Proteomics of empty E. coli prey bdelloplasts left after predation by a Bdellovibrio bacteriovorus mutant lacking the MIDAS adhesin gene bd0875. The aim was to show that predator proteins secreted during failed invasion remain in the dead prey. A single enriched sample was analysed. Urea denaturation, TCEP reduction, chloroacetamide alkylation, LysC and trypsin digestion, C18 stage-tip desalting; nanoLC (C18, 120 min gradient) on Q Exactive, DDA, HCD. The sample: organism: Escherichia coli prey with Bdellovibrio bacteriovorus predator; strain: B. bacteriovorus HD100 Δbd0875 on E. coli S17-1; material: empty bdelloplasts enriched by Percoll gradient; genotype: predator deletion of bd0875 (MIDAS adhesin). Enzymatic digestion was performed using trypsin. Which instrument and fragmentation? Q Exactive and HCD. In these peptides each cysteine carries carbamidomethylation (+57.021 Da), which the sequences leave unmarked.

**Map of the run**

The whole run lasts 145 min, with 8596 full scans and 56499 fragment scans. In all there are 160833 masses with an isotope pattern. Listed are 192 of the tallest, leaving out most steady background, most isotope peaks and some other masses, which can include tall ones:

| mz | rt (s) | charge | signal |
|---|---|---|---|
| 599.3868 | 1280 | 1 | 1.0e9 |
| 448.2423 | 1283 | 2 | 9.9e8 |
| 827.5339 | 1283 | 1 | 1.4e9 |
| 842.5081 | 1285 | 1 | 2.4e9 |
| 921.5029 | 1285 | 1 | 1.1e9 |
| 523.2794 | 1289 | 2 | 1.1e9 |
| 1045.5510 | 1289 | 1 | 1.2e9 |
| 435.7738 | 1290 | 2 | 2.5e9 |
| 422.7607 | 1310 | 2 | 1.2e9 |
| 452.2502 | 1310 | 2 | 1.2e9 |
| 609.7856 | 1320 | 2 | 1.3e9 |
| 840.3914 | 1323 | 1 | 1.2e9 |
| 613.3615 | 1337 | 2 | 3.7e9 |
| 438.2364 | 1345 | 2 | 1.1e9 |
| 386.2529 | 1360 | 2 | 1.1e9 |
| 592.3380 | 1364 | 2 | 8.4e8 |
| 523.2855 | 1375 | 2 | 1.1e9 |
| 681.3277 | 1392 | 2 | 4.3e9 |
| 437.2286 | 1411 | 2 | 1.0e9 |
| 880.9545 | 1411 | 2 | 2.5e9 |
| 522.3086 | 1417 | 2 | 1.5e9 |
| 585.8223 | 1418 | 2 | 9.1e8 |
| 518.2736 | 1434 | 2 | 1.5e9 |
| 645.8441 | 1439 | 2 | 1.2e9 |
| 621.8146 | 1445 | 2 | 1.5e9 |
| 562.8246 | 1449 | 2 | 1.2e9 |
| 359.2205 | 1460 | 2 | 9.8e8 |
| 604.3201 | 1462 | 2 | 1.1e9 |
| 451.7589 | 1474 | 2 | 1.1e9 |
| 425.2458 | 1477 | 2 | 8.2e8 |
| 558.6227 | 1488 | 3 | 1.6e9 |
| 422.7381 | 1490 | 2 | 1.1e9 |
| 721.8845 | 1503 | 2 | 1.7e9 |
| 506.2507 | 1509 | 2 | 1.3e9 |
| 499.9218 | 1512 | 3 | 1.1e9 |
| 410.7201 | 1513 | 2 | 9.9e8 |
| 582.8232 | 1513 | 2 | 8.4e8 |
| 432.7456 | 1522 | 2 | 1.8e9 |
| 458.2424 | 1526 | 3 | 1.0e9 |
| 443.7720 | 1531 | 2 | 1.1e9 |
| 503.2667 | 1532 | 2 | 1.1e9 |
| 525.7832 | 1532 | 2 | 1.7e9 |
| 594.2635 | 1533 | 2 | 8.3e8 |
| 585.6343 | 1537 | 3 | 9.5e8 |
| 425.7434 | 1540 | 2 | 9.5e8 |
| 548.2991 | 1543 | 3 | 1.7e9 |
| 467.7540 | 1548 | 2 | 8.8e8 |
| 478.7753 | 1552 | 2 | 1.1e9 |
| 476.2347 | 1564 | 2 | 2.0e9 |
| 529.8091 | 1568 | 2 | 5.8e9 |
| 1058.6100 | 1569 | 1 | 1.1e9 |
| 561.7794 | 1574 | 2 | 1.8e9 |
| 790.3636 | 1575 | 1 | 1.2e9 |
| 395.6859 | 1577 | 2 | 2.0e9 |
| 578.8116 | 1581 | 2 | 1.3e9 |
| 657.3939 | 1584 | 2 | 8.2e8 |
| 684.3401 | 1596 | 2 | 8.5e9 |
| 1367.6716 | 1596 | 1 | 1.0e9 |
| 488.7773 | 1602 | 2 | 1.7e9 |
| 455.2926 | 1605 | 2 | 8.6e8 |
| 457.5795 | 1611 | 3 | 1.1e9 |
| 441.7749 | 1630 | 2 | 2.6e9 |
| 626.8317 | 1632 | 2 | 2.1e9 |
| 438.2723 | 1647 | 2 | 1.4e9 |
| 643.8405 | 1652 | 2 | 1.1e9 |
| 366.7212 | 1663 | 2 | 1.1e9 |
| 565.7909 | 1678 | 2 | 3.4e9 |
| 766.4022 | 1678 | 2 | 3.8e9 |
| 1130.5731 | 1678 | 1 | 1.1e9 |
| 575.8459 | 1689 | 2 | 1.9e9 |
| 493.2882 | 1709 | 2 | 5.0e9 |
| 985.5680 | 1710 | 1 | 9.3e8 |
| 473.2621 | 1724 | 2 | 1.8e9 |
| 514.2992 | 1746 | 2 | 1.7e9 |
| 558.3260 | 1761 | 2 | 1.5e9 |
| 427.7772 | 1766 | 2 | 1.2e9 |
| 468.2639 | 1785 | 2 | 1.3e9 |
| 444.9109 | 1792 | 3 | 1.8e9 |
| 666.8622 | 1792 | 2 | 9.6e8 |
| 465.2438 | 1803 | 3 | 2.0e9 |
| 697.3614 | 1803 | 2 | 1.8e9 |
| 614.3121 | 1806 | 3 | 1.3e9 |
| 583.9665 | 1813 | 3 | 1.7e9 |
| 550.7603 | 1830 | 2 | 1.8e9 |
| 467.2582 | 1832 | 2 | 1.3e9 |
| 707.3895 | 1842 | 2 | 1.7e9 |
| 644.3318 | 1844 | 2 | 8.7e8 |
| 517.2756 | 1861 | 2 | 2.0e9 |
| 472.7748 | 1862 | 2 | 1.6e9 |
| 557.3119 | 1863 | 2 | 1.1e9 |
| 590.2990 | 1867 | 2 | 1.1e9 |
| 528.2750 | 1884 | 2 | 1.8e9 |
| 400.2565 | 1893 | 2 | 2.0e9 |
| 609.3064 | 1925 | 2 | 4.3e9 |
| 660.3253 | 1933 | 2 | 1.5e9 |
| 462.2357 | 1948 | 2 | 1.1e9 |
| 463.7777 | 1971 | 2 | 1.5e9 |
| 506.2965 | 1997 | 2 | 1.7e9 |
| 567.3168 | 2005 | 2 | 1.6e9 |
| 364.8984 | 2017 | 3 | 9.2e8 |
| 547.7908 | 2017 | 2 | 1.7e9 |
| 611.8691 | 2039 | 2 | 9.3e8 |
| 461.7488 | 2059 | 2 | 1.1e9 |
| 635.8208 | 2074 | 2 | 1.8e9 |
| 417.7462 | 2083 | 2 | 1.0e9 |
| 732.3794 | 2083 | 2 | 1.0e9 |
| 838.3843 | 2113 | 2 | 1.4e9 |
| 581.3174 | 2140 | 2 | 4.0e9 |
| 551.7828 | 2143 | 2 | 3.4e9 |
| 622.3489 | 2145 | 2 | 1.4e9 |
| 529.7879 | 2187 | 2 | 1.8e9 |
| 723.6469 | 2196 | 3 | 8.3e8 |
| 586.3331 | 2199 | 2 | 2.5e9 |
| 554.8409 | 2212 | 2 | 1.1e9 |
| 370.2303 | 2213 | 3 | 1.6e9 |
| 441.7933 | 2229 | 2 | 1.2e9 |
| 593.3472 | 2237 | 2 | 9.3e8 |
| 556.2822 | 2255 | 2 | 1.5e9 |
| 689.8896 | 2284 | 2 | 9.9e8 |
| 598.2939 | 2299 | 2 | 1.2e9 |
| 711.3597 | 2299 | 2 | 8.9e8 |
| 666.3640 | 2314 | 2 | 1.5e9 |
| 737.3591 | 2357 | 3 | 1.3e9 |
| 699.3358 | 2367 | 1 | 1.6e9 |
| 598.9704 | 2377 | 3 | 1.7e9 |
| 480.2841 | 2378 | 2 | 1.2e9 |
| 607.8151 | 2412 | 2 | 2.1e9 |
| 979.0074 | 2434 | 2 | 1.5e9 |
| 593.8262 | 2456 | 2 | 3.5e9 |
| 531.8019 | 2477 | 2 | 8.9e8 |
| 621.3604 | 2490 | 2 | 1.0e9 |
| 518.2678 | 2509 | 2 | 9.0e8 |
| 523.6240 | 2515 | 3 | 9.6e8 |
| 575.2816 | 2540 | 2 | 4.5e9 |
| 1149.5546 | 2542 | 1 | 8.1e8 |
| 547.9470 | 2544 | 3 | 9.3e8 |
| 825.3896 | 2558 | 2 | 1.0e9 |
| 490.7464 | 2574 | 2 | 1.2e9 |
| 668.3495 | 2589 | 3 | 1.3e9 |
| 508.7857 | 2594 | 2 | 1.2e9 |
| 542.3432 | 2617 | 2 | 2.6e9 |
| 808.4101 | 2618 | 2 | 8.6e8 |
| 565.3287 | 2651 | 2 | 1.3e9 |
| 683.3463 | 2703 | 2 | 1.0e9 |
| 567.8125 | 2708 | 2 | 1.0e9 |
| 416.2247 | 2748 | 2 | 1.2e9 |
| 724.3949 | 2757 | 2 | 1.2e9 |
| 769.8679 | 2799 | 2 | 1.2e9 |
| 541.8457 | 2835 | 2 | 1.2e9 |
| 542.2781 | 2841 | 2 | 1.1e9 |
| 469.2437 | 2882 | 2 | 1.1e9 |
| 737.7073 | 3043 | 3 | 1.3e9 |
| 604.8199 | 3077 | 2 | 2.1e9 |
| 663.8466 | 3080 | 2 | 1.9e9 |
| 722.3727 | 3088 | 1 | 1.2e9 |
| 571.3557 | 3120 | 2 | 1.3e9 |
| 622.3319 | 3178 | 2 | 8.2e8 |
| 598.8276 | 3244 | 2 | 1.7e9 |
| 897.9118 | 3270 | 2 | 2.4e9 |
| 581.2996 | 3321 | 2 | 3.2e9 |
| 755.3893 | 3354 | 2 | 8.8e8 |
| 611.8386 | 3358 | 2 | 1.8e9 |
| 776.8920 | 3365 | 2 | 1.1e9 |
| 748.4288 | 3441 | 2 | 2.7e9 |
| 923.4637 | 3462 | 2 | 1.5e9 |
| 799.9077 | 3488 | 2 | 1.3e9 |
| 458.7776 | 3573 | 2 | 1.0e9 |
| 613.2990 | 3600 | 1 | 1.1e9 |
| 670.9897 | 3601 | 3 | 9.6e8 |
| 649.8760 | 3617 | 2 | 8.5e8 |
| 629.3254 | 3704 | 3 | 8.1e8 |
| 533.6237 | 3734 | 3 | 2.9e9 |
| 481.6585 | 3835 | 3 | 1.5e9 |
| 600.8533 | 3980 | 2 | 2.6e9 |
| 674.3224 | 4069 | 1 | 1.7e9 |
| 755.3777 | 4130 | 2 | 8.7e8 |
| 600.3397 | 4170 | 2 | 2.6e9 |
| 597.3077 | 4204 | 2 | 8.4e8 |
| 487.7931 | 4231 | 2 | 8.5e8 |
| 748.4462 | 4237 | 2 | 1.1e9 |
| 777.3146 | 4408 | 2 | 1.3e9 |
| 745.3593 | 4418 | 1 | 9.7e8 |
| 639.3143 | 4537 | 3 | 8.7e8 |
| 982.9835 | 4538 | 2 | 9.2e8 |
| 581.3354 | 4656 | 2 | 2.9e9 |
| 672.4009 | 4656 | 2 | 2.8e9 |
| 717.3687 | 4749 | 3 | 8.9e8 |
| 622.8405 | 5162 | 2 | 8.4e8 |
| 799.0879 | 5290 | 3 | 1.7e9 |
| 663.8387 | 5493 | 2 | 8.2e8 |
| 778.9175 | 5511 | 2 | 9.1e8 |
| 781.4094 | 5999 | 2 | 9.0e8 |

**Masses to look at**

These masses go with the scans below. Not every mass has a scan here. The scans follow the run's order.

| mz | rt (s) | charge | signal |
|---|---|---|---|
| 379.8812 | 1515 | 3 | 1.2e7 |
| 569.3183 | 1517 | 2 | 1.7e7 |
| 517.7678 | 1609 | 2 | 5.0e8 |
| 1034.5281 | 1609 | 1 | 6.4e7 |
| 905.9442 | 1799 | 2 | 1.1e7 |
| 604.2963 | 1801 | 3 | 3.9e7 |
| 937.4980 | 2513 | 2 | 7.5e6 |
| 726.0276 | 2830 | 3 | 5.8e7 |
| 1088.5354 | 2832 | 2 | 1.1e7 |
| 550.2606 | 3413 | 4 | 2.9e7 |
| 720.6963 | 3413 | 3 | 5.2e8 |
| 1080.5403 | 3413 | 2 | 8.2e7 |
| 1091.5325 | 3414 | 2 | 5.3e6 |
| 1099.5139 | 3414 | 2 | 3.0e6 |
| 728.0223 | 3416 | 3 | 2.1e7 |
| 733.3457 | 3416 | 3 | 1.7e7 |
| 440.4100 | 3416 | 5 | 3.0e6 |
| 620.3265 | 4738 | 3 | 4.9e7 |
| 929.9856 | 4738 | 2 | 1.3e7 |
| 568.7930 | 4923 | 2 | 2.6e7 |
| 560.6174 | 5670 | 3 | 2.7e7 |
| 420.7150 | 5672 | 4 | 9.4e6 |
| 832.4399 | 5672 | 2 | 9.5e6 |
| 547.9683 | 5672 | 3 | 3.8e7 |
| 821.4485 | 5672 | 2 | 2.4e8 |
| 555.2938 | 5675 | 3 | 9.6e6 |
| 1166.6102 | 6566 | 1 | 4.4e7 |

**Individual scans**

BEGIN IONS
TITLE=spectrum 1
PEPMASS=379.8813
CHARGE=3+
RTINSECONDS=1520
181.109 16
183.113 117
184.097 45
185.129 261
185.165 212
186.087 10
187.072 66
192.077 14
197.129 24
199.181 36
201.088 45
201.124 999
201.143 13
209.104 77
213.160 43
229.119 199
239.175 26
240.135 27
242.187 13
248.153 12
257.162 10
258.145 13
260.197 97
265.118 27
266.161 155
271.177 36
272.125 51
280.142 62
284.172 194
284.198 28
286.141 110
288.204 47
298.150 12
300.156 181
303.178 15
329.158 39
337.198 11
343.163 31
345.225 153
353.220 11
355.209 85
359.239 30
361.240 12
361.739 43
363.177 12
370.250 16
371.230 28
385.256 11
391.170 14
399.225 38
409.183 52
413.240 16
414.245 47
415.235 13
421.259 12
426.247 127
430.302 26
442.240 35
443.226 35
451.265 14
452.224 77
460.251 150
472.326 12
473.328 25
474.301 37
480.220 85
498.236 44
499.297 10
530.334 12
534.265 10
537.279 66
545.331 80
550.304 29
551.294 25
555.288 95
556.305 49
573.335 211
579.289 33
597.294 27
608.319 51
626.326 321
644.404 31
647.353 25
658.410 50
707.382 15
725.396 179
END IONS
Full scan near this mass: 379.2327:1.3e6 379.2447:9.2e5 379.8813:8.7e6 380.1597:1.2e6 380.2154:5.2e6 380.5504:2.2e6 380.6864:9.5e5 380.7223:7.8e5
Ranked matches:
* DLALVAEAAHK | 99%
Fragment annotation: AH-CO internal = 181.109, LA internal = 185.129, LV-CO internal = 185.165, AE internal = 201.088, a2+ = 201.124, AH internal = 209.104, LV internal = 213.160, b2+ = 229.119, y2-H2O+ = 266.161, AEA internal = 272.125, AAH internal = 280.142, y2+ = 284.172, ALV internal = 284.198, b3+ = 300.156, y3-H2O+ = 337.198, AEAA internal = 343.163, y3+ = 355.209, EAAH internal = 409.183, b4+ = 413.240, y4+ = 426.247, y5-H2O+ = 537.279, y5+ = 555.288, y6-H2O+ = 608.319, y6+ = 626.326, y7-H2O+ = 707.382, y7+ = 725.396

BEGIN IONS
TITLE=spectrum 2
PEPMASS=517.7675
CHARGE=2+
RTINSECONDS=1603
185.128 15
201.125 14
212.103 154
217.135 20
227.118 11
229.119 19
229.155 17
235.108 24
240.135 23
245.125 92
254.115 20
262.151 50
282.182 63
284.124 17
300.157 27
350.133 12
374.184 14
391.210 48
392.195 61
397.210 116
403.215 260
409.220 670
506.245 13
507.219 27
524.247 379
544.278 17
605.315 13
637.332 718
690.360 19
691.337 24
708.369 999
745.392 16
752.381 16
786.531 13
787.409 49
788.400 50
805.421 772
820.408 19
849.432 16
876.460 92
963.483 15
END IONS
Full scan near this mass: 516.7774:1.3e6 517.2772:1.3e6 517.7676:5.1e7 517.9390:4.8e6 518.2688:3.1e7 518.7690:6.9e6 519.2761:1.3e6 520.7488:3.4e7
Ranked matches:
* ASAPALDFSR | 99%
Fragment annotation: AL internal = 185.128, LD-CO internal = 201.125, b3-H2O+ = 212.103, LD internal = 229.119, FS internal = 235.108, APA internal = 240.135, y2-NH3+ = 245.125, y2+ = 262.151, PAL internal = 282.182, ALD internal = 300.157, DFS internal = 350.133, y3-H2O+ = 391.210, y3-NH3+ = 392.195, PALD internal = 397.210, y7++ = 403.215, y3+ = 409.220, y4-NH3+ = 507.219, y4+ = 524.247, PALDF internal = 544.278, y5+ = 637.332, y6-H2O+ = 690.360, y6-NH3+ = 691.337, y6+ = 708.369, y7-H2O+ = 787.409, y7-NH3+ = 788.400, y7+ = 805.421, y8+ = 876.460, y9+ = 963.483

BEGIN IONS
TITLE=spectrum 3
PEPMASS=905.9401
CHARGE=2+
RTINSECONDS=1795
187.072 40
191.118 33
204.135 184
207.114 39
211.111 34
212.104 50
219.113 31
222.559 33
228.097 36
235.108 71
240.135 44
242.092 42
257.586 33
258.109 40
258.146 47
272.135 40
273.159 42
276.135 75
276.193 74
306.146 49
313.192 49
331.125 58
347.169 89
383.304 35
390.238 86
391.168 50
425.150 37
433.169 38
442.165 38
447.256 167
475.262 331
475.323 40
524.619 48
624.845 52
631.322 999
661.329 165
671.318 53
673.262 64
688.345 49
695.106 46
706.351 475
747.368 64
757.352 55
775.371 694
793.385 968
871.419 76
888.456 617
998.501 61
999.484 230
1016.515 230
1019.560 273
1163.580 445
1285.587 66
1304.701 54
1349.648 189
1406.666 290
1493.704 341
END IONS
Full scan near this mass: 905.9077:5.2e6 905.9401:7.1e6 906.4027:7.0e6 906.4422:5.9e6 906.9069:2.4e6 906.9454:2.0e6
Ranked matches:
* VAFSGGEFQLNADRDGK | 99%
Fragment annotation: GE internal = 187.072, AF-CO internal = 191.118, y2+ = 204.135, FS-CO internal = 207.114, AF internal = 219.113, FS internal = 235.108, DR internal = 272.135, FQ internal = 276.135, AFS internal = 306.146, SGGE internal = 331.125, y4+ = 475.262, y6+ = 661.329, y7+ = 775.371, y8+ = 888.456, y9-H2O+ = 998.501, y9-NH3+ = 999.484, y9+ = 1016.515, y10+ = 1163.580, y12+ = 1349.648, y13+ = 1406.666, y14+ = 1493.704

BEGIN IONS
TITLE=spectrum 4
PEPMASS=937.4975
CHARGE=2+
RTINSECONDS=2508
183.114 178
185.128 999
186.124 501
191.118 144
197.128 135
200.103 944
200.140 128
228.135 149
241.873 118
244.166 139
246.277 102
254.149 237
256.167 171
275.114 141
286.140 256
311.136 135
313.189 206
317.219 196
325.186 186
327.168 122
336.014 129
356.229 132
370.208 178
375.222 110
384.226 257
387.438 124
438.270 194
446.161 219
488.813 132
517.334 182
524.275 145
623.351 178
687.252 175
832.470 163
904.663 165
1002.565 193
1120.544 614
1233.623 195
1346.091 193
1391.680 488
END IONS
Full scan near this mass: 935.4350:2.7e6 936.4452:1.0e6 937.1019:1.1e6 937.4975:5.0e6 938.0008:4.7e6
Ranked matches:
* AIAQVGTISANSDETVGKL | 90%
Fragment annotation: b2+ = 185.128, b3+ = 256.167, IAQ internal = 313.189, y3+ = 317.219, a4+ = 356.229, b4+ = 384.226, y5+ = 517.334, b7-H2O+ = 623.351, y11+ = 1120.544, y12+ = 1233.623, y14+ = 1391.680

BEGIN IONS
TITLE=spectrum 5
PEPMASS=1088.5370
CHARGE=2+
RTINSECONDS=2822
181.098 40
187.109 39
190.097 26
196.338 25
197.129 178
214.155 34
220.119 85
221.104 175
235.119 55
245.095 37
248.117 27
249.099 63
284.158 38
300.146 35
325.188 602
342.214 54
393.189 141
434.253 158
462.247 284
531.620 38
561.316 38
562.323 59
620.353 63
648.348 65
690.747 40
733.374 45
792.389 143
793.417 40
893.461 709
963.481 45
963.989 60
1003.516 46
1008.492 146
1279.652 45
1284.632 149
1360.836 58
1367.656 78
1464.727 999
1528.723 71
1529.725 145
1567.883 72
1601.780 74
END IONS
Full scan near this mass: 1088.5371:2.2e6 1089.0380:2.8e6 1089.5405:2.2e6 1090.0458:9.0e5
Ranked matches:
* SVPVQHPM[+15.9949]YIDGQFVTWR | 90%
Fragment annotation: b2+ = 187.109, b3+ = 284.158, PVQ internal = 325.188, y3+ = 462.247, y4+ = 561.316, a6+ = 620.353, b6+ = 648.348, y7+ = 893.461, y8+ = 1008.492, y10+ = 1284.632, y12-CH4SO+ = 1464.727, y12+ = 1528.723, y13-CH4SO+ = 1601.780

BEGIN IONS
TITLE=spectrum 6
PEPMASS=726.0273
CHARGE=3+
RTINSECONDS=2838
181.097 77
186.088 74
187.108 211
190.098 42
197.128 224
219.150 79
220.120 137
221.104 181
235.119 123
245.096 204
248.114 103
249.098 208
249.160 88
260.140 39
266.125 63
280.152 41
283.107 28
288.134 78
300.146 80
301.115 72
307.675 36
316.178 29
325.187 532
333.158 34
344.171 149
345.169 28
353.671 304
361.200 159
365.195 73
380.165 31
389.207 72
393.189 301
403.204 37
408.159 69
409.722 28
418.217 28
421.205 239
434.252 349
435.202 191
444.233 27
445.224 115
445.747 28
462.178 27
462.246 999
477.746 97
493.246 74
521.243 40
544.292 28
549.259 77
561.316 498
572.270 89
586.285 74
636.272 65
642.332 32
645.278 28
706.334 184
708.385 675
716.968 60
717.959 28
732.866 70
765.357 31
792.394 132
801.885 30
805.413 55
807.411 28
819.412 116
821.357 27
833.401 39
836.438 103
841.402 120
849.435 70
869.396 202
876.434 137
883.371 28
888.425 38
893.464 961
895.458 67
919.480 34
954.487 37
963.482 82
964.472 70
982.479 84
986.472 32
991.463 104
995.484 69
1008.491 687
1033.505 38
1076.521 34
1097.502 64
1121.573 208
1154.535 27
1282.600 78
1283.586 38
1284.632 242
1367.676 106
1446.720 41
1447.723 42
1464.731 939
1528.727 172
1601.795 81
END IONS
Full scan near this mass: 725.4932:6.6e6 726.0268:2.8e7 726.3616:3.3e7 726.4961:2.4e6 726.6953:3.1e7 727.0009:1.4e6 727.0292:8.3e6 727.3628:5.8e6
Same neutral mass as scan 5, in a different charge state and at about the same time. Shared peaks include that scan's b2+, y3+, y4+, y7+, y8+, y10+ and y12+.
Ranked matches:
* SVPVQHPM[+15.9949]YIDGQFVTWR | 99%
Fragment annotation: GQ internal = 186.088, b2+ = 187.108, VP internal = 197.128, HP internal = 235.119, PM[+15.9949] internal = 245.096, TW-CO internal = 260.140, QH internal = 266.125, TW internal = 288.134, DGQ internal = 301.115, PVQ internal = 325.187, GQF internal = 333.158, y2-NH3+ = 344.171, y2+ = 361.200, VQH internal = 365.195, PM[+15.9949]Y internal = 408.159, y6-H2O++ = 409.722, y3-H2O+ = 444.233, y3-NH3+ = 445.224, y3+ = 462.246, PM[+15.9949]YI internal = 521.243, y4-NH3+ = 544.292, y4+ = 561.316, PM[+15.9949]YID internal = 636.272, PVQHPM[+15.9949] internal = 706.334, y5+ = 708.385, y6-NH3+ = 819.412, y13++ = 833.401, y6+ = 836.438, y7-NH3+ = 876.434, y14-H2O++ = 888.425, y7+ = 893.464, y16-CH4SO++ = 963.482, y16-H2O++ = 986.472, y8-NH3+ = 991.463, y16++ = 995.484, y8+ = 1008.491, y9+ = 1121.573, y10+ = 1284.632, y11-CH4SO+ = 1367.676, y12-CH4SO+ = 1464.731, y12+ = 1528.727, y13-CH4SO+ = 1601.795

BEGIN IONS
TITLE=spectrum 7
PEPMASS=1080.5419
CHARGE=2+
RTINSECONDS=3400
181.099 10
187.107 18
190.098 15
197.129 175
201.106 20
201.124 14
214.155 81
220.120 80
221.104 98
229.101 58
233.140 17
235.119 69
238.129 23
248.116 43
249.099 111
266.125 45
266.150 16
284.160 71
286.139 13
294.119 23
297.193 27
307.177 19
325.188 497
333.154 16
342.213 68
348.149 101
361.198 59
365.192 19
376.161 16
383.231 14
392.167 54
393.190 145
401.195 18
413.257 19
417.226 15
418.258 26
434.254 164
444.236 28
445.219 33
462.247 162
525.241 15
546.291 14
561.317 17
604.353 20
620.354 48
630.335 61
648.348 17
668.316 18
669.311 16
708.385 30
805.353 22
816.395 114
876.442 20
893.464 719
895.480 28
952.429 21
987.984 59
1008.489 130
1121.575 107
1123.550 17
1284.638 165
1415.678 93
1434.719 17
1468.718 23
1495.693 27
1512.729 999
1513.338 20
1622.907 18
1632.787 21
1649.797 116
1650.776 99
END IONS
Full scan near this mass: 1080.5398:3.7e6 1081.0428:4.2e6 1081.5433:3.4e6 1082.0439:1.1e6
Relative to scan 5, the neutral mass is about 15.99 Da lighter. Shared peaks include that scan's b2+, b3+, b6+, y3+, y4+, y7+, y8+ and y10+. Shifted by that mass: that scan's y12+ to 1512.729.
Ranked matches:
* SVPVQHPMYIDGQFVTWR | 99%
Fragment annotation: b2+ = 187.107, VP internal = 197.129, PM-CO internal = 201.106, VT internal = 201.124, PM internal = 229.101, HP internal = 235.119, QH-CO internal = 238.129, QH internal = 266.125, b3-H2O+ = 266.150, b3+ = 284.160, IDG internal = 286.139, PVQ internal = 325.188, GQF internal = 333.154, y2+ = 361.198, VQH internal = 365.192, b4+ = 383.231, PMY internal = 392.167, y3-H2O+ = 444.236, y3-NH3+ = 445.219, y3+ = 462.247, y4+ = 561.317, a6+ = 620.354, b6-H2O+ = 630.335, b6+ = 648.348, y5+ = 708.385, y13-H2O++ = 816.395, b8+ = 876.442, y7+ = 893.464, y8+ = 1008.489, y9+ = 1121.575, y10+ = 1284.638, y11+ = 1415.678, y12-NH3+ = 1495.693, y12+ = 1512.729, y13+ = 1649.797

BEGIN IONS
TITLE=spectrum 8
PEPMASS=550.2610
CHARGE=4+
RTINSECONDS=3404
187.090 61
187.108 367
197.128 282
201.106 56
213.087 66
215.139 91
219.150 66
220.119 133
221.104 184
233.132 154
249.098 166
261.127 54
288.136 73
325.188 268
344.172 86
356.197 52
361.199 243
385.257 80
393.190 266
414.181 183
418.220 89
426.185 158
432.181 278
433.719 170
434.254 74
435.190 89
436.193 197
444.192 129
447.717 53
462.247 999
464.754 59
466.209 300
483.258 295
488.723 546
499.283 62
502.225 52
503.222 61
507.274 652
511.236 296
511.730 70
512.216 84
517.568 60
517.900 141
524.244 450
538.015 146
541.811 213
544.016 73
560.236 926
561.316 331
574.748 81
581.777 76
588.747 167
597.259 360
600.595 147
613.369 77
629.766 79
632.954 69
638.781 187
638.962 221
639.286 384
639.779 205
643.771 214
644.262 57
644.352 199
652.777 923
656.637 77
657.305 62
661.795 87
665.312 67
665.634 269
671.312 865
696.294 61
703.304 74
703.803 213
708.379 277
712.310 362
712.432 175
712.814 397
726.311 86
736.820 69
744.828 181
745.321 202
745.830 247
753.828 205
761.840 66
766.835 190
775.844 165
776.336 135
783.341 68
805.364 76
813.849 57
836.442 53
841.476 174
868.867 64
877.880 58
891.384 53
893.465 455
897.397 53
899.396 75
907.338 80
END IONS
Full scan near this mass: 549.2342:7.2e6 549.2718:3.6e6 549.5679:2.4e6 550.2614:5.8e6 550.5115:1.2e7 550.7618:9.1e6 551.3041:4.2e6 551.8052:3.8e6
Compared with scan 7, the neutral mass is about 37.95 Da heavier. The peaks in common include scan 7's b2+, y2+, y3+, y4+, y5+ and y7+.
Ranked matches:
* SVPVQHPMYIDGQFVTWR and a calcium ion in place of two protons (+37.947 Da), position not fixed by the fragments | 90%
Fragment annotation: b2+ = 187.108, PVQ internal = 325.188, y2-NH3+ = 344.172, y2+ = 361.199, y3+ = 462.247, y4+ = 561.316, y15+++ = 638.962, y10++ = 661.795, y16+++ = 671.312, y5+ = 708.379, b13-H2O++ = 736.820, b13++ = 745.830, y12-H2O++ = 766.835, y12++ = 775.844, y6+ = 836.442, y7+ = 893.465, y14-H2O++ = 899.396

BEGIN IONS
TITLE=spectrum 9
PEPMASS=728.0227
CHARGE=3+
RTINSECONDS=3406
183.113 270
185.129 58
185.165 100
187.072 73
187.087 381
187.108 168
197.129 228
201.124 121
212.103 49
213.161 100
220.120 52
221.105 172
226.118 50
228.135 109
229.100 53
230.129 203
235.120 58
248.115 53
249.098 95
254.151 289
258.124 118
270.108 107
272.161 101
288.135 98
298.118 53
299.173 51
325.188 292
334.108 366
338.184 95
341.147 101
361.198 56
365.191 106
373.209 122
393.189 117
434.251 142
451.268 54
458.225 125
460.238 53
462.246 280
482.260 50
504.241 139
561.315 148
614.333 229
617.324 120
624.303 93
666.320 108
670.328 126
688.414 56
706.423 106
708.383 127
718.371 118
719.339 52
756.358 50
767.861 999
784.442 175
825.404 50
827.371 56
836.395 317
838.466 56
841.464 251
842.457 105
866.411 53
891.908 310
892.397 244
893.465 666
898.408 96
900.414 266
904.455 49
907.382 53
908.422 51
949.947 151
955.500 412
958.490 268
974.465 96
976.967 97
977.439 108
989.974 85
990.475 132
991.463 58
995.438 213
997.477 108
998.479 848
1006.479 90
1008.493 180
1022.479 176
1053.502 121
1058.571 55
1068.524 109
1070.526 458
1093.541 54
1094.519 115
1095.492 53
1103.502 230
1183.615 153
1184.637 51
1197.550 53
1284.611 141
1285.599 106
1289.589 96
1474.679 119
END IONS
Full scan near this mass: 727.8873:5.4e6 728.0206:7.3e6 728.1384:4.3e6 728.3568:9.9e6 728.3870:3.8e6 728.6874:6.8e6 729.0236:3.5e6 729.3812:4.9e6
Ranked matches: unknown

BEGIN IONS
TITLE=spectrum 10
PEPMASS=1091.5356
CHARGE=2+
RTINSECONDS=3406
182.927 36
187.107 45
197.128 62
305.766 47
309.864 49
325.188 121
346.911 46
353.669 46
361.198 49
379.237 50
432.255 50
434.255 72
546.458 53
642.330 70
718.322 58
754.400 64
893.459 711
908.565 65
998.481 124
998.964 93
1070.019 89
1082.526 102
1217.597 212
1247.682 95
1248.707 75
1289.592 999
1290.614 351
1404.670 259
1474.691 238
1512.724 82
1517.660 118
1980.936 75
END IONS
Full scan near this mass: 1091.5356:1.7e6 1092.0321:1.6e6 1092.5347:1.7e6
Ranked matches:
* SVPVQHPMYIDGQFVTWR and a sodium ion in place of a proton (+21.982 Da), position not fixed by the fragments | 25%
* none of these | 75%
Fragment annotation: b2+ = 187.107, VP internal = 197.128, PVQ internal = 325.188, y2+ = 361.198, y7+ = 893.459, y16++ = 998.481, parent-H2O++ = 1082.526, b11+ = 1289.592, b13+ = 1474.691

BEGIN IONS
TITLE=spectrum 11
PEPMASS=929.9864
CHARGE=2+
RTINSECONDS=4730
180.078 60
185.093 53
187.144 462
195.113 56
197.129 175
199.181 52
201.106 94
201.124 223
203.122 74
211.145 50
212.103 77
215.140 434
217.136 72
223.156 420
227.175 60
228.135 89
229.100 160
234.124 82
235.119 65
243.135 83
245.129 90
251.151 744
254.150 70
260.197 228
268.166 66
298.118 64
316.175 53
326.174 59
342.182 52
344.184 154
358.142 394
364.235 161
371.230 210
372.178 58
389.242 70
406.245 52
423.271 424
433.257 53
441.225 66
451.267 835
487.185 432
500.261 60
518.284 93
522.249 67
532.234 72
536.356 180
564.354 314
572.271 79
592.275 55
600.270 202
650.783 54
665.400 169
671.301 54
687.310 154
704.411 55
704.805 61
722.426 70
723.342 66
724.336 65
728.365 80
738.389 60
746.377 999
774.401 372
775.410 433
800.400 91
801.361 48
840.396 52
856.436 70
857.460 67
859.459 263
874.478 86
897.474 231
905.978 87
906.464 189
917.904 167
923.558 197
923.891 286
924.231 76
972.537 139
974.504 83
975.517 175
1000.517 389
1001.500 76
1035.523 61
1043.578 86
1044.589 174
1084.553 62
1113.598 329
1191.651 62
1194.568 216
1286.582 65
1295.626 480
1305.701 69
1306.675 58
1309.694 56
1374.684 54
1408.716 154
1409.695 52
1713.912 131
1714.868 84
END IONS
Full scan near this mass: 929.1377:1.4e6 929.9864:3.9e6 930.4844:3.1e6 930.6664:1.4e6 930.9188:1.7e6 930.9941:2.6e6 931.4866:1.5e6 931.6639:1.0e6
Ranked matches:
* SLLHLTGYDLPMEELK | 99%
Fragment annotation: b2+ = 201.124, y2+ = 260.197, DLP internal = 326.174, PME internal = 358.142, LLH internal = 364.235, y3-H2O+ = 371.230, EEL internal = 372.178, y3+ = 389.242, a4+ = 423.271, b4-H2O+ = 433.257, b4+ = 451.267, PMEE internal = 487.185, y4+ = 518.284, a5+ = 536.356, b5+ = 564.354, PMEEL internal = 600.270, b6+ = 665.400, b7-H2O+ = 704.411, b7+ = 722.426, y6-H2O+ = 728.365, y6+ = 746.377, b14++ = 800.400, y7+ = 859.459, y8+ = 974.504, b9+ = 1000.517, b10+ = 1113.598, y10+ = 1194.568, y11+ = 1295.626, y12+ = 1408.716

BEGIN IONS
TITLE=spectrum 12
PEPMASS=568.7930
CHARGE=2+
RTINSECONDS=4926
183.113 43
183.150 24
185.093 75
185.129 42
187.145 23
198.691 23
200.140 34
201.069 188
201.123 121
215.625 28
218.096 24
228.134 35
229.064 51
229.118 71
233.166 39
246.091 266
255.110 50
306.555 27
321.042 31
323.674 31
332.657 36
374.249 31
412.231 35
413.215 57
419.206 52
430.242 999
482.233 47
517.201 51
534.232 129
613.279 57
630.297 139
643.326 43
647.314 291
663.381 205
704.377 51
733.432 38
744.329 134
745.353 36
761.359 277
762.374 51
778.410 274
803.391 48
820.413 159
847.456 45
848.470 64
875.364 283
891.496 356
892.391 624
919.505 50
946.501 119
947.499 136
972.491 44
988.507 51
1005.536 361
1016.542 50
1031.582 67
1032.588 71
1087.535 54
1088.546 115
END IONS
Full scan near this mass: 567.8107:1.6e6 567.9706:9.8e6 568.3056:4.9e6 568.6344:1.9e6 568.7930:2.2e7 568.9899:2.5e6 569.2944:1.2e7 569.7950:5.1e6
Ranked matches:
* MNLDRFDLL | 99%
Fragment annotation: a2+ = 218.096, b2-NH3+ = 229.064, b2+ = 246.091, DRF internal = 419.206, DRFD internal = 534.232, b5-NH3+ = 613.279, b5+ = 630.297, y5+ = 663.381, y6+ = 778.410, b7-NH3+ = 875.364, y7+ = 891.496, b7+ = 892.391, y8-NH3+ = 988.507, y8+ = 1005.536

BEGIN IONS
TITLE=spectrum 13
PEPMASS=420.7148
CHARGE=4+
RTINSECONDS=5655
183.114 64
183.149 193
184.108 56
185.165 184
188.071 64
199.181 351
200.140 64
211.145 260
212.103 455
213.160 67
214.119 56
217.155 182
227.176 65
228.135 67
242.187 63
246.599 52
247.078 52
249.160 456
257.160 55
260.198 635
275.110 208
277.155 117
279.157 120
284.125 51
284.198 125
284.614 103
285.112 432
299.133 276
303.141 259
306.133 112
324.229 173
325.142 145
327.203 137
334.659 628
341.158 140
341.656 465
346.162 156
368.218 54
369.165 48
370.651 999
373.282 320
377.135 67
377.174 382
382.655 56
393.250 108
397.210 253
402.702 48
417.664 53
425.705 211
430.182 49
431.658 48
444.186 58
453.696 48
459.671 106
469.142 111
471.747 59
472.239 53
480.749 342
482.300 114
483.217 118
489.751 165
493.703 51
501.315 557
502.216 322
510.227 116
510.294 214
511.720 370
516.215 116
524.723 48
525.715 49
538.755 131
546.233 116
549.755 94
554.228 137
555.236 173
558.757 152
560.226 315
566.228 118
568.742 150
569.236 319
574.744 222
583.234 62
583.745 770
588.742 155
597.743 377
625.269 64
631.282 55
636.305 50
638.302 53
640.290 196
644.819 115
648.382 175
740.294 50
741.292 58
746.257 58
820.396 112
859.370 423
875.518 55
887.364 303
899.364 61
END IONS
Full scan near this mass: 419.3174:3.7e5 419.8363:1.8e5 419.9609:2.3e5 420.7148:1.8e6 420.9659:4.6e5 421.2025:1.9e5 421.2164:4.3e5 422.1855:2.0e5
Ranked matches:
* LYPNVDFYSGIILK with a calcium ion in place of two protons (+37.947 Da); the site is not settled | 40%
* none of these | 60%
Fragment annotation: y2-H2O+ = 242.187, a2+ = 249.160, y2+ = 260.198, b2+ = 277.155, y3+ = 373.282, y9-NH3++ = 538.755, y11-H2O++ = 644.819, b6+ = 740.294, a7+ = 859.370, b7+ = 887.364

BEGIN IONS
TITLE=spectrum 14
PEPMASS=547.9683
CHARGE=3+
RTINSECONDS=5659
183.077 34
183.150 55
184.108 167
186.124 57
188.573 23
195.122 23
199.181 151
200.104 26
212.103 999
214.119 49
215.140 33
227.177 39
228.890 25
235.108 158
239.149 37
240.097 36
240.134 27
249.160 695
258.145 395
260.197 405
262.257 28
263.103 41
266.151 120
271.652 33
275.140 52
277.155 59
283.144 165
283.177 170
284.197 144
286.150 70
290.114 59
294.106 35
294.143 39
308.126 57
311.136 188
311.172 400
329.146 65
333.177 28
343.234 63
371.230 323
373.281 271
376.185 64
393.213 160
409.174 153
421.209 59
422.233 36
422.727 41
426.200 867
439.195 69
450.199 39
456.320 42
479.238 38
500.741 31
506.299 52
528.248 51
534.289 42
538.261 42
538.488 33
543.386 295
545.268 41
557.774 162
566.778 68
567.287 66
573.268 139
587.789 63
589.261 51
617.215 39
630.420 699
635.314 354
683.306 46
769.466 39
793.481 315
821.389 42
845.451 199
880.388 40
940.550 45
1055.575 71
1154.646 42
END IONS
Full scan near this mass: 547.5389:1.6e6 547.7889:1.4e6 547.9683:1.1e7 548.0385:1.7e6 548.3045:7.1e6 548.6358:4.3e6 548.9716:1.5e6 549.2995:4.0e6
Ranked matches:
* LYPNVDFYSGIILK | 99%
Fragment annotation: SGI-H2O internal = 240.134, a2+ = 249.160, SGI internal = 258.145, y2+ = 260.197, b2+ = 277.155, GII internal = 284.197, YSG-H2O internal = 290.114, YSG internal = 308.126, PNV internal = 311.172, NVD internal = 329.146, SGII internal = 371.230, y3+ = 373.281, YSGI internal = 421.209, PNVD internal = 426.200, y5+ = 543.386, PNVDF internal = 573.268, y6+ = 630.420, y7+ = 793.481, y8+ = 940.550, y9+ = 1055.575, y10+ = 1154.646

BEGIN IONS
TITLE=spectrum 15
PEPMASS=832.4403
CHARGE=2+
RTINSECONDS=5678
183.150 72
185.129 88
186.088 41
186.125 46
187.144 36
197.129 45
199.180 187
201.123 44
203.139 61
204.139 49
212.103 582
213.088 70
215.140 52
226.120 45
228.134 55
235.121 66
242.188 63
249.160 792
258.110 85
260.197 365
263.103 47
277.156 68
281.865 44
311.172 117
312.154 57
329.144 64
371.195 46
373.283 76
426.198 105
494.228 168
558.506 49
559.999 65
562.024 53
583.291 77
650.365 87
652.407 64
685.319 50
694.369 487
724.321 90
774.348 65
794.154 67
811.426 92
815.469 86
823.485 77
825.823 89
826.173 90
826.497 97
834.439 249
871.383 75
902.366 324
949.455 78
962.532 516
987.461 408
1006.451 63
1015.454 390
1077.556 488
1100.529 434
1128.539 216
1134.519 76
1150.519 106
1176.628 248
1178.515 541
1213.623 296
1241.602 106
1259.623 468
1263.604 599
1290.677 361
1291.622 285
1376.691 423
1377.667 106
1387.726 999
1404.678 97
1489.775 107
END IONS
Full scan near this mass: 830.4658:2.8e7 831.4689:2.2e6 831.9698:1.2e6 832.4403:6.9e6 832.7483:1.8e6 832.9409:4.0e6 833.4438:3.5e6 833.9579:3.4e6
Compared with scan 14, this peptide measures about 21.98 Da heavier. Recurring here: that scan's b2+, y2+ and y3+. Moved by the same mass: that scan's y9+ to 1077.556, y10+ to 1176.628.
Ranked matches:
* LYPNVDFYSGIILK + a sodium ion in place of a proton (+21.982 Da) (site open) | 90%
Fragment annotation: y2-H2O+ = 242.188, a2+ = 249.160, y2+ = 260.197, b2+ = 277.156, PNV internal = 311.172, y3+ = 373.283, y12++ = 694.369, b6+ = 724.321, b7+ = 871.383, y9+ = 1077.556, a10+ = 1150.519, y10+ = 1176.628, b10+ = 1178.515, a11+ = 1263.604, y11+ = 1290.677, b11+ = 1291.622, a12+ = 1376.691, y12+ = 1387.726, b12+ = 1404.678

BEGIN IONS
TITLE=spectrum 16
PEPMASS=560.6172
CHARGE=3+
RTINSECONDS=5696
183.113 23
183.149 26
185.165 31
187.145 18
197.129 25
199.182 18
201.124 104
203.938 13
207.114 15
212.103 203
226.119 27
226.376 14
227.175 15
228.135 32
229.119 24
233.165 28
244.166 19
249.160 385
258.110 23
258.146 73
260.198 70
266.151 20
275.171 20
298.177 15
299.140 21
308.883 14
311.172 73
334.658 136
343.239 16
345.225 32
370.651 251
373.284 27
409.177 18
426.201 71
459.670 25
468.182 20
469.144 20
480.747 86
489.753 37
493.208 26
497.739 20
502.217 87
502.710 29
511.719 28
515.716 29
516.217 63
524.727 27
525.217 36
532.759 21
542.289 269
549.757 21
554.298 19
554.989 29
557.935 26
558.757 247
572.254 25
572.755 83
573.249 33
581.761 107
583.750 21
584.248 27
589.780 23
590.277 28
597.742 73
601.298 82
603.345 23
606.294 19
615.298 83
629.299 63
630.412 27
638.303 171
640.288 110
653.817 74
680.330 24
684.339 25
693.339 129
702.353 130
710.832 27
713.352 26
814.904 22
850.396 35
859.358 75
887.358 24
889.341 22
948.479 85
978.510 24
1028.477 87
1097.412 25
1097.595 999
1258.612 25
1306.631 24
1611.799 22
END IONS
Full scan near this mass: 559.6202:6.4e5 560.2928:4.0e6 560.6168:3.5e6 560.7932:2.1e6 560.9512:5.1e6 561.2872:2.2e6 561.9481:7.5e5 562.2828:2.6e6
Ranked matches: no confident match

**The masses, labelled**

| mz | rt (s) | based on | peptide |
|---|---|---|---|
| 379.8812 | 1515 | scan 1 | DLALVAEAAHK |
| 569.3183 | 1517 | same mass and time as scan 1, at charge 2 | DLALVAEAAHK |
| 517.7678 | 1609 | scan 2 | ASAPALDFSR |
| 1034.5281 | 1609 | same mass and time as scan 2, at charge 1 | ASAPALDFSR |
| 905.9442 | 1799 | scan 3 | VAFSGGEFQLNADRDGK |
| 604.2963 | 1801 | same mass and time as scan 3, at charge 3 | VAFSGGEFQLNADRDGK |
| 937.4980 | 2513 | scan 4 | AIAQVGTISANSDETVGKL |
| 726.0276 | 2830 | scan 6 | SVPVQHPM[+15.9949]YIDGQFVTWR |
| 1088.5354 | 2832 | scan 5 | SVPVQHPM[+15.9949]YIDGQFVTWR |
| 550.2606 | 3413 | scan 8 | SVPVQHPMYIDGQFVTWR and a calcium ion in place of two protons (+37.947 Da), position not fixed by the fragments |
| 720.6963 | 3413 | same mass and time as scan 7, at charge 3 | SVPVQHPMYIDGQFVTWR |
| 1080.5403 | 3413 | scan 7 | SVPVQHPMYIDGQFVTWR |
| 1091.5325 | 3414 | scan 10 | SVPVQHPMYIDGQFVTWR plus a sodium ion in place of a proton (+21.982 Da), site not determined (only a guess) |
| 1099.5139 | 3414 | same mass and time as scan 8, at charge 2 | SVPVQHPMYIDGQFVTWR, carrying a calcium ion in place of two protons (+37.947 Da) at an undetermined site |
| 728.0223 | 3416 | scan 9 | unlabelled |
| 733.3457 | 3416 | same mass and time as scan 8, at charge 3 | SVPVQHPMYIDGQFVTWR with a calcium ion in place of two protons (+37.947 Da) (unlocalised) |
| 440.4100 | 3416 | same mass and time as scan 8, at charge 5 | SVPVQHPMYIDGQFVTWR + a calcium ion in place of two protons (+37.947 Da) (site open) |
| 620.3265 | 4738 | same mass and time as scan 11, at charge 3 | SLLHLTGYDLPMEELK |
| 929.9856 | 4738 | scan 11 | SLLHLTGYDLPMEELK |
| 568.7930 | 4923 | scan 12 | MNLDRFDLL |
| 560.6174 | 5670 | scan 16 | unlabelled |
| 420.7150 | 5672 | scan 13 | LYPNVDFYSGIILK, carrying a calcium ion in place of two protons (+37.947 Da) at an undetermined site (only a guess) |
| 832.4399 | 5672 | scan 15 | LYPNVDFYSGIILK + a sodium ion in place of a proton (+21.982 Da) (site open) |
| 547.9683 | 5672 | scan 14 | LYPNVDFYSGIILK |
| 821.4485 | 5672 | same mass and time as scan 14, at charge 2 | LYPNVDFYSGIILK |
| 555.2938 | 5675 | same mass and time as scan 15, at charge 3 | LYPNVDFYSGIILK plus a sodium ion in place of a proton (+21.982 Da), site not determined |
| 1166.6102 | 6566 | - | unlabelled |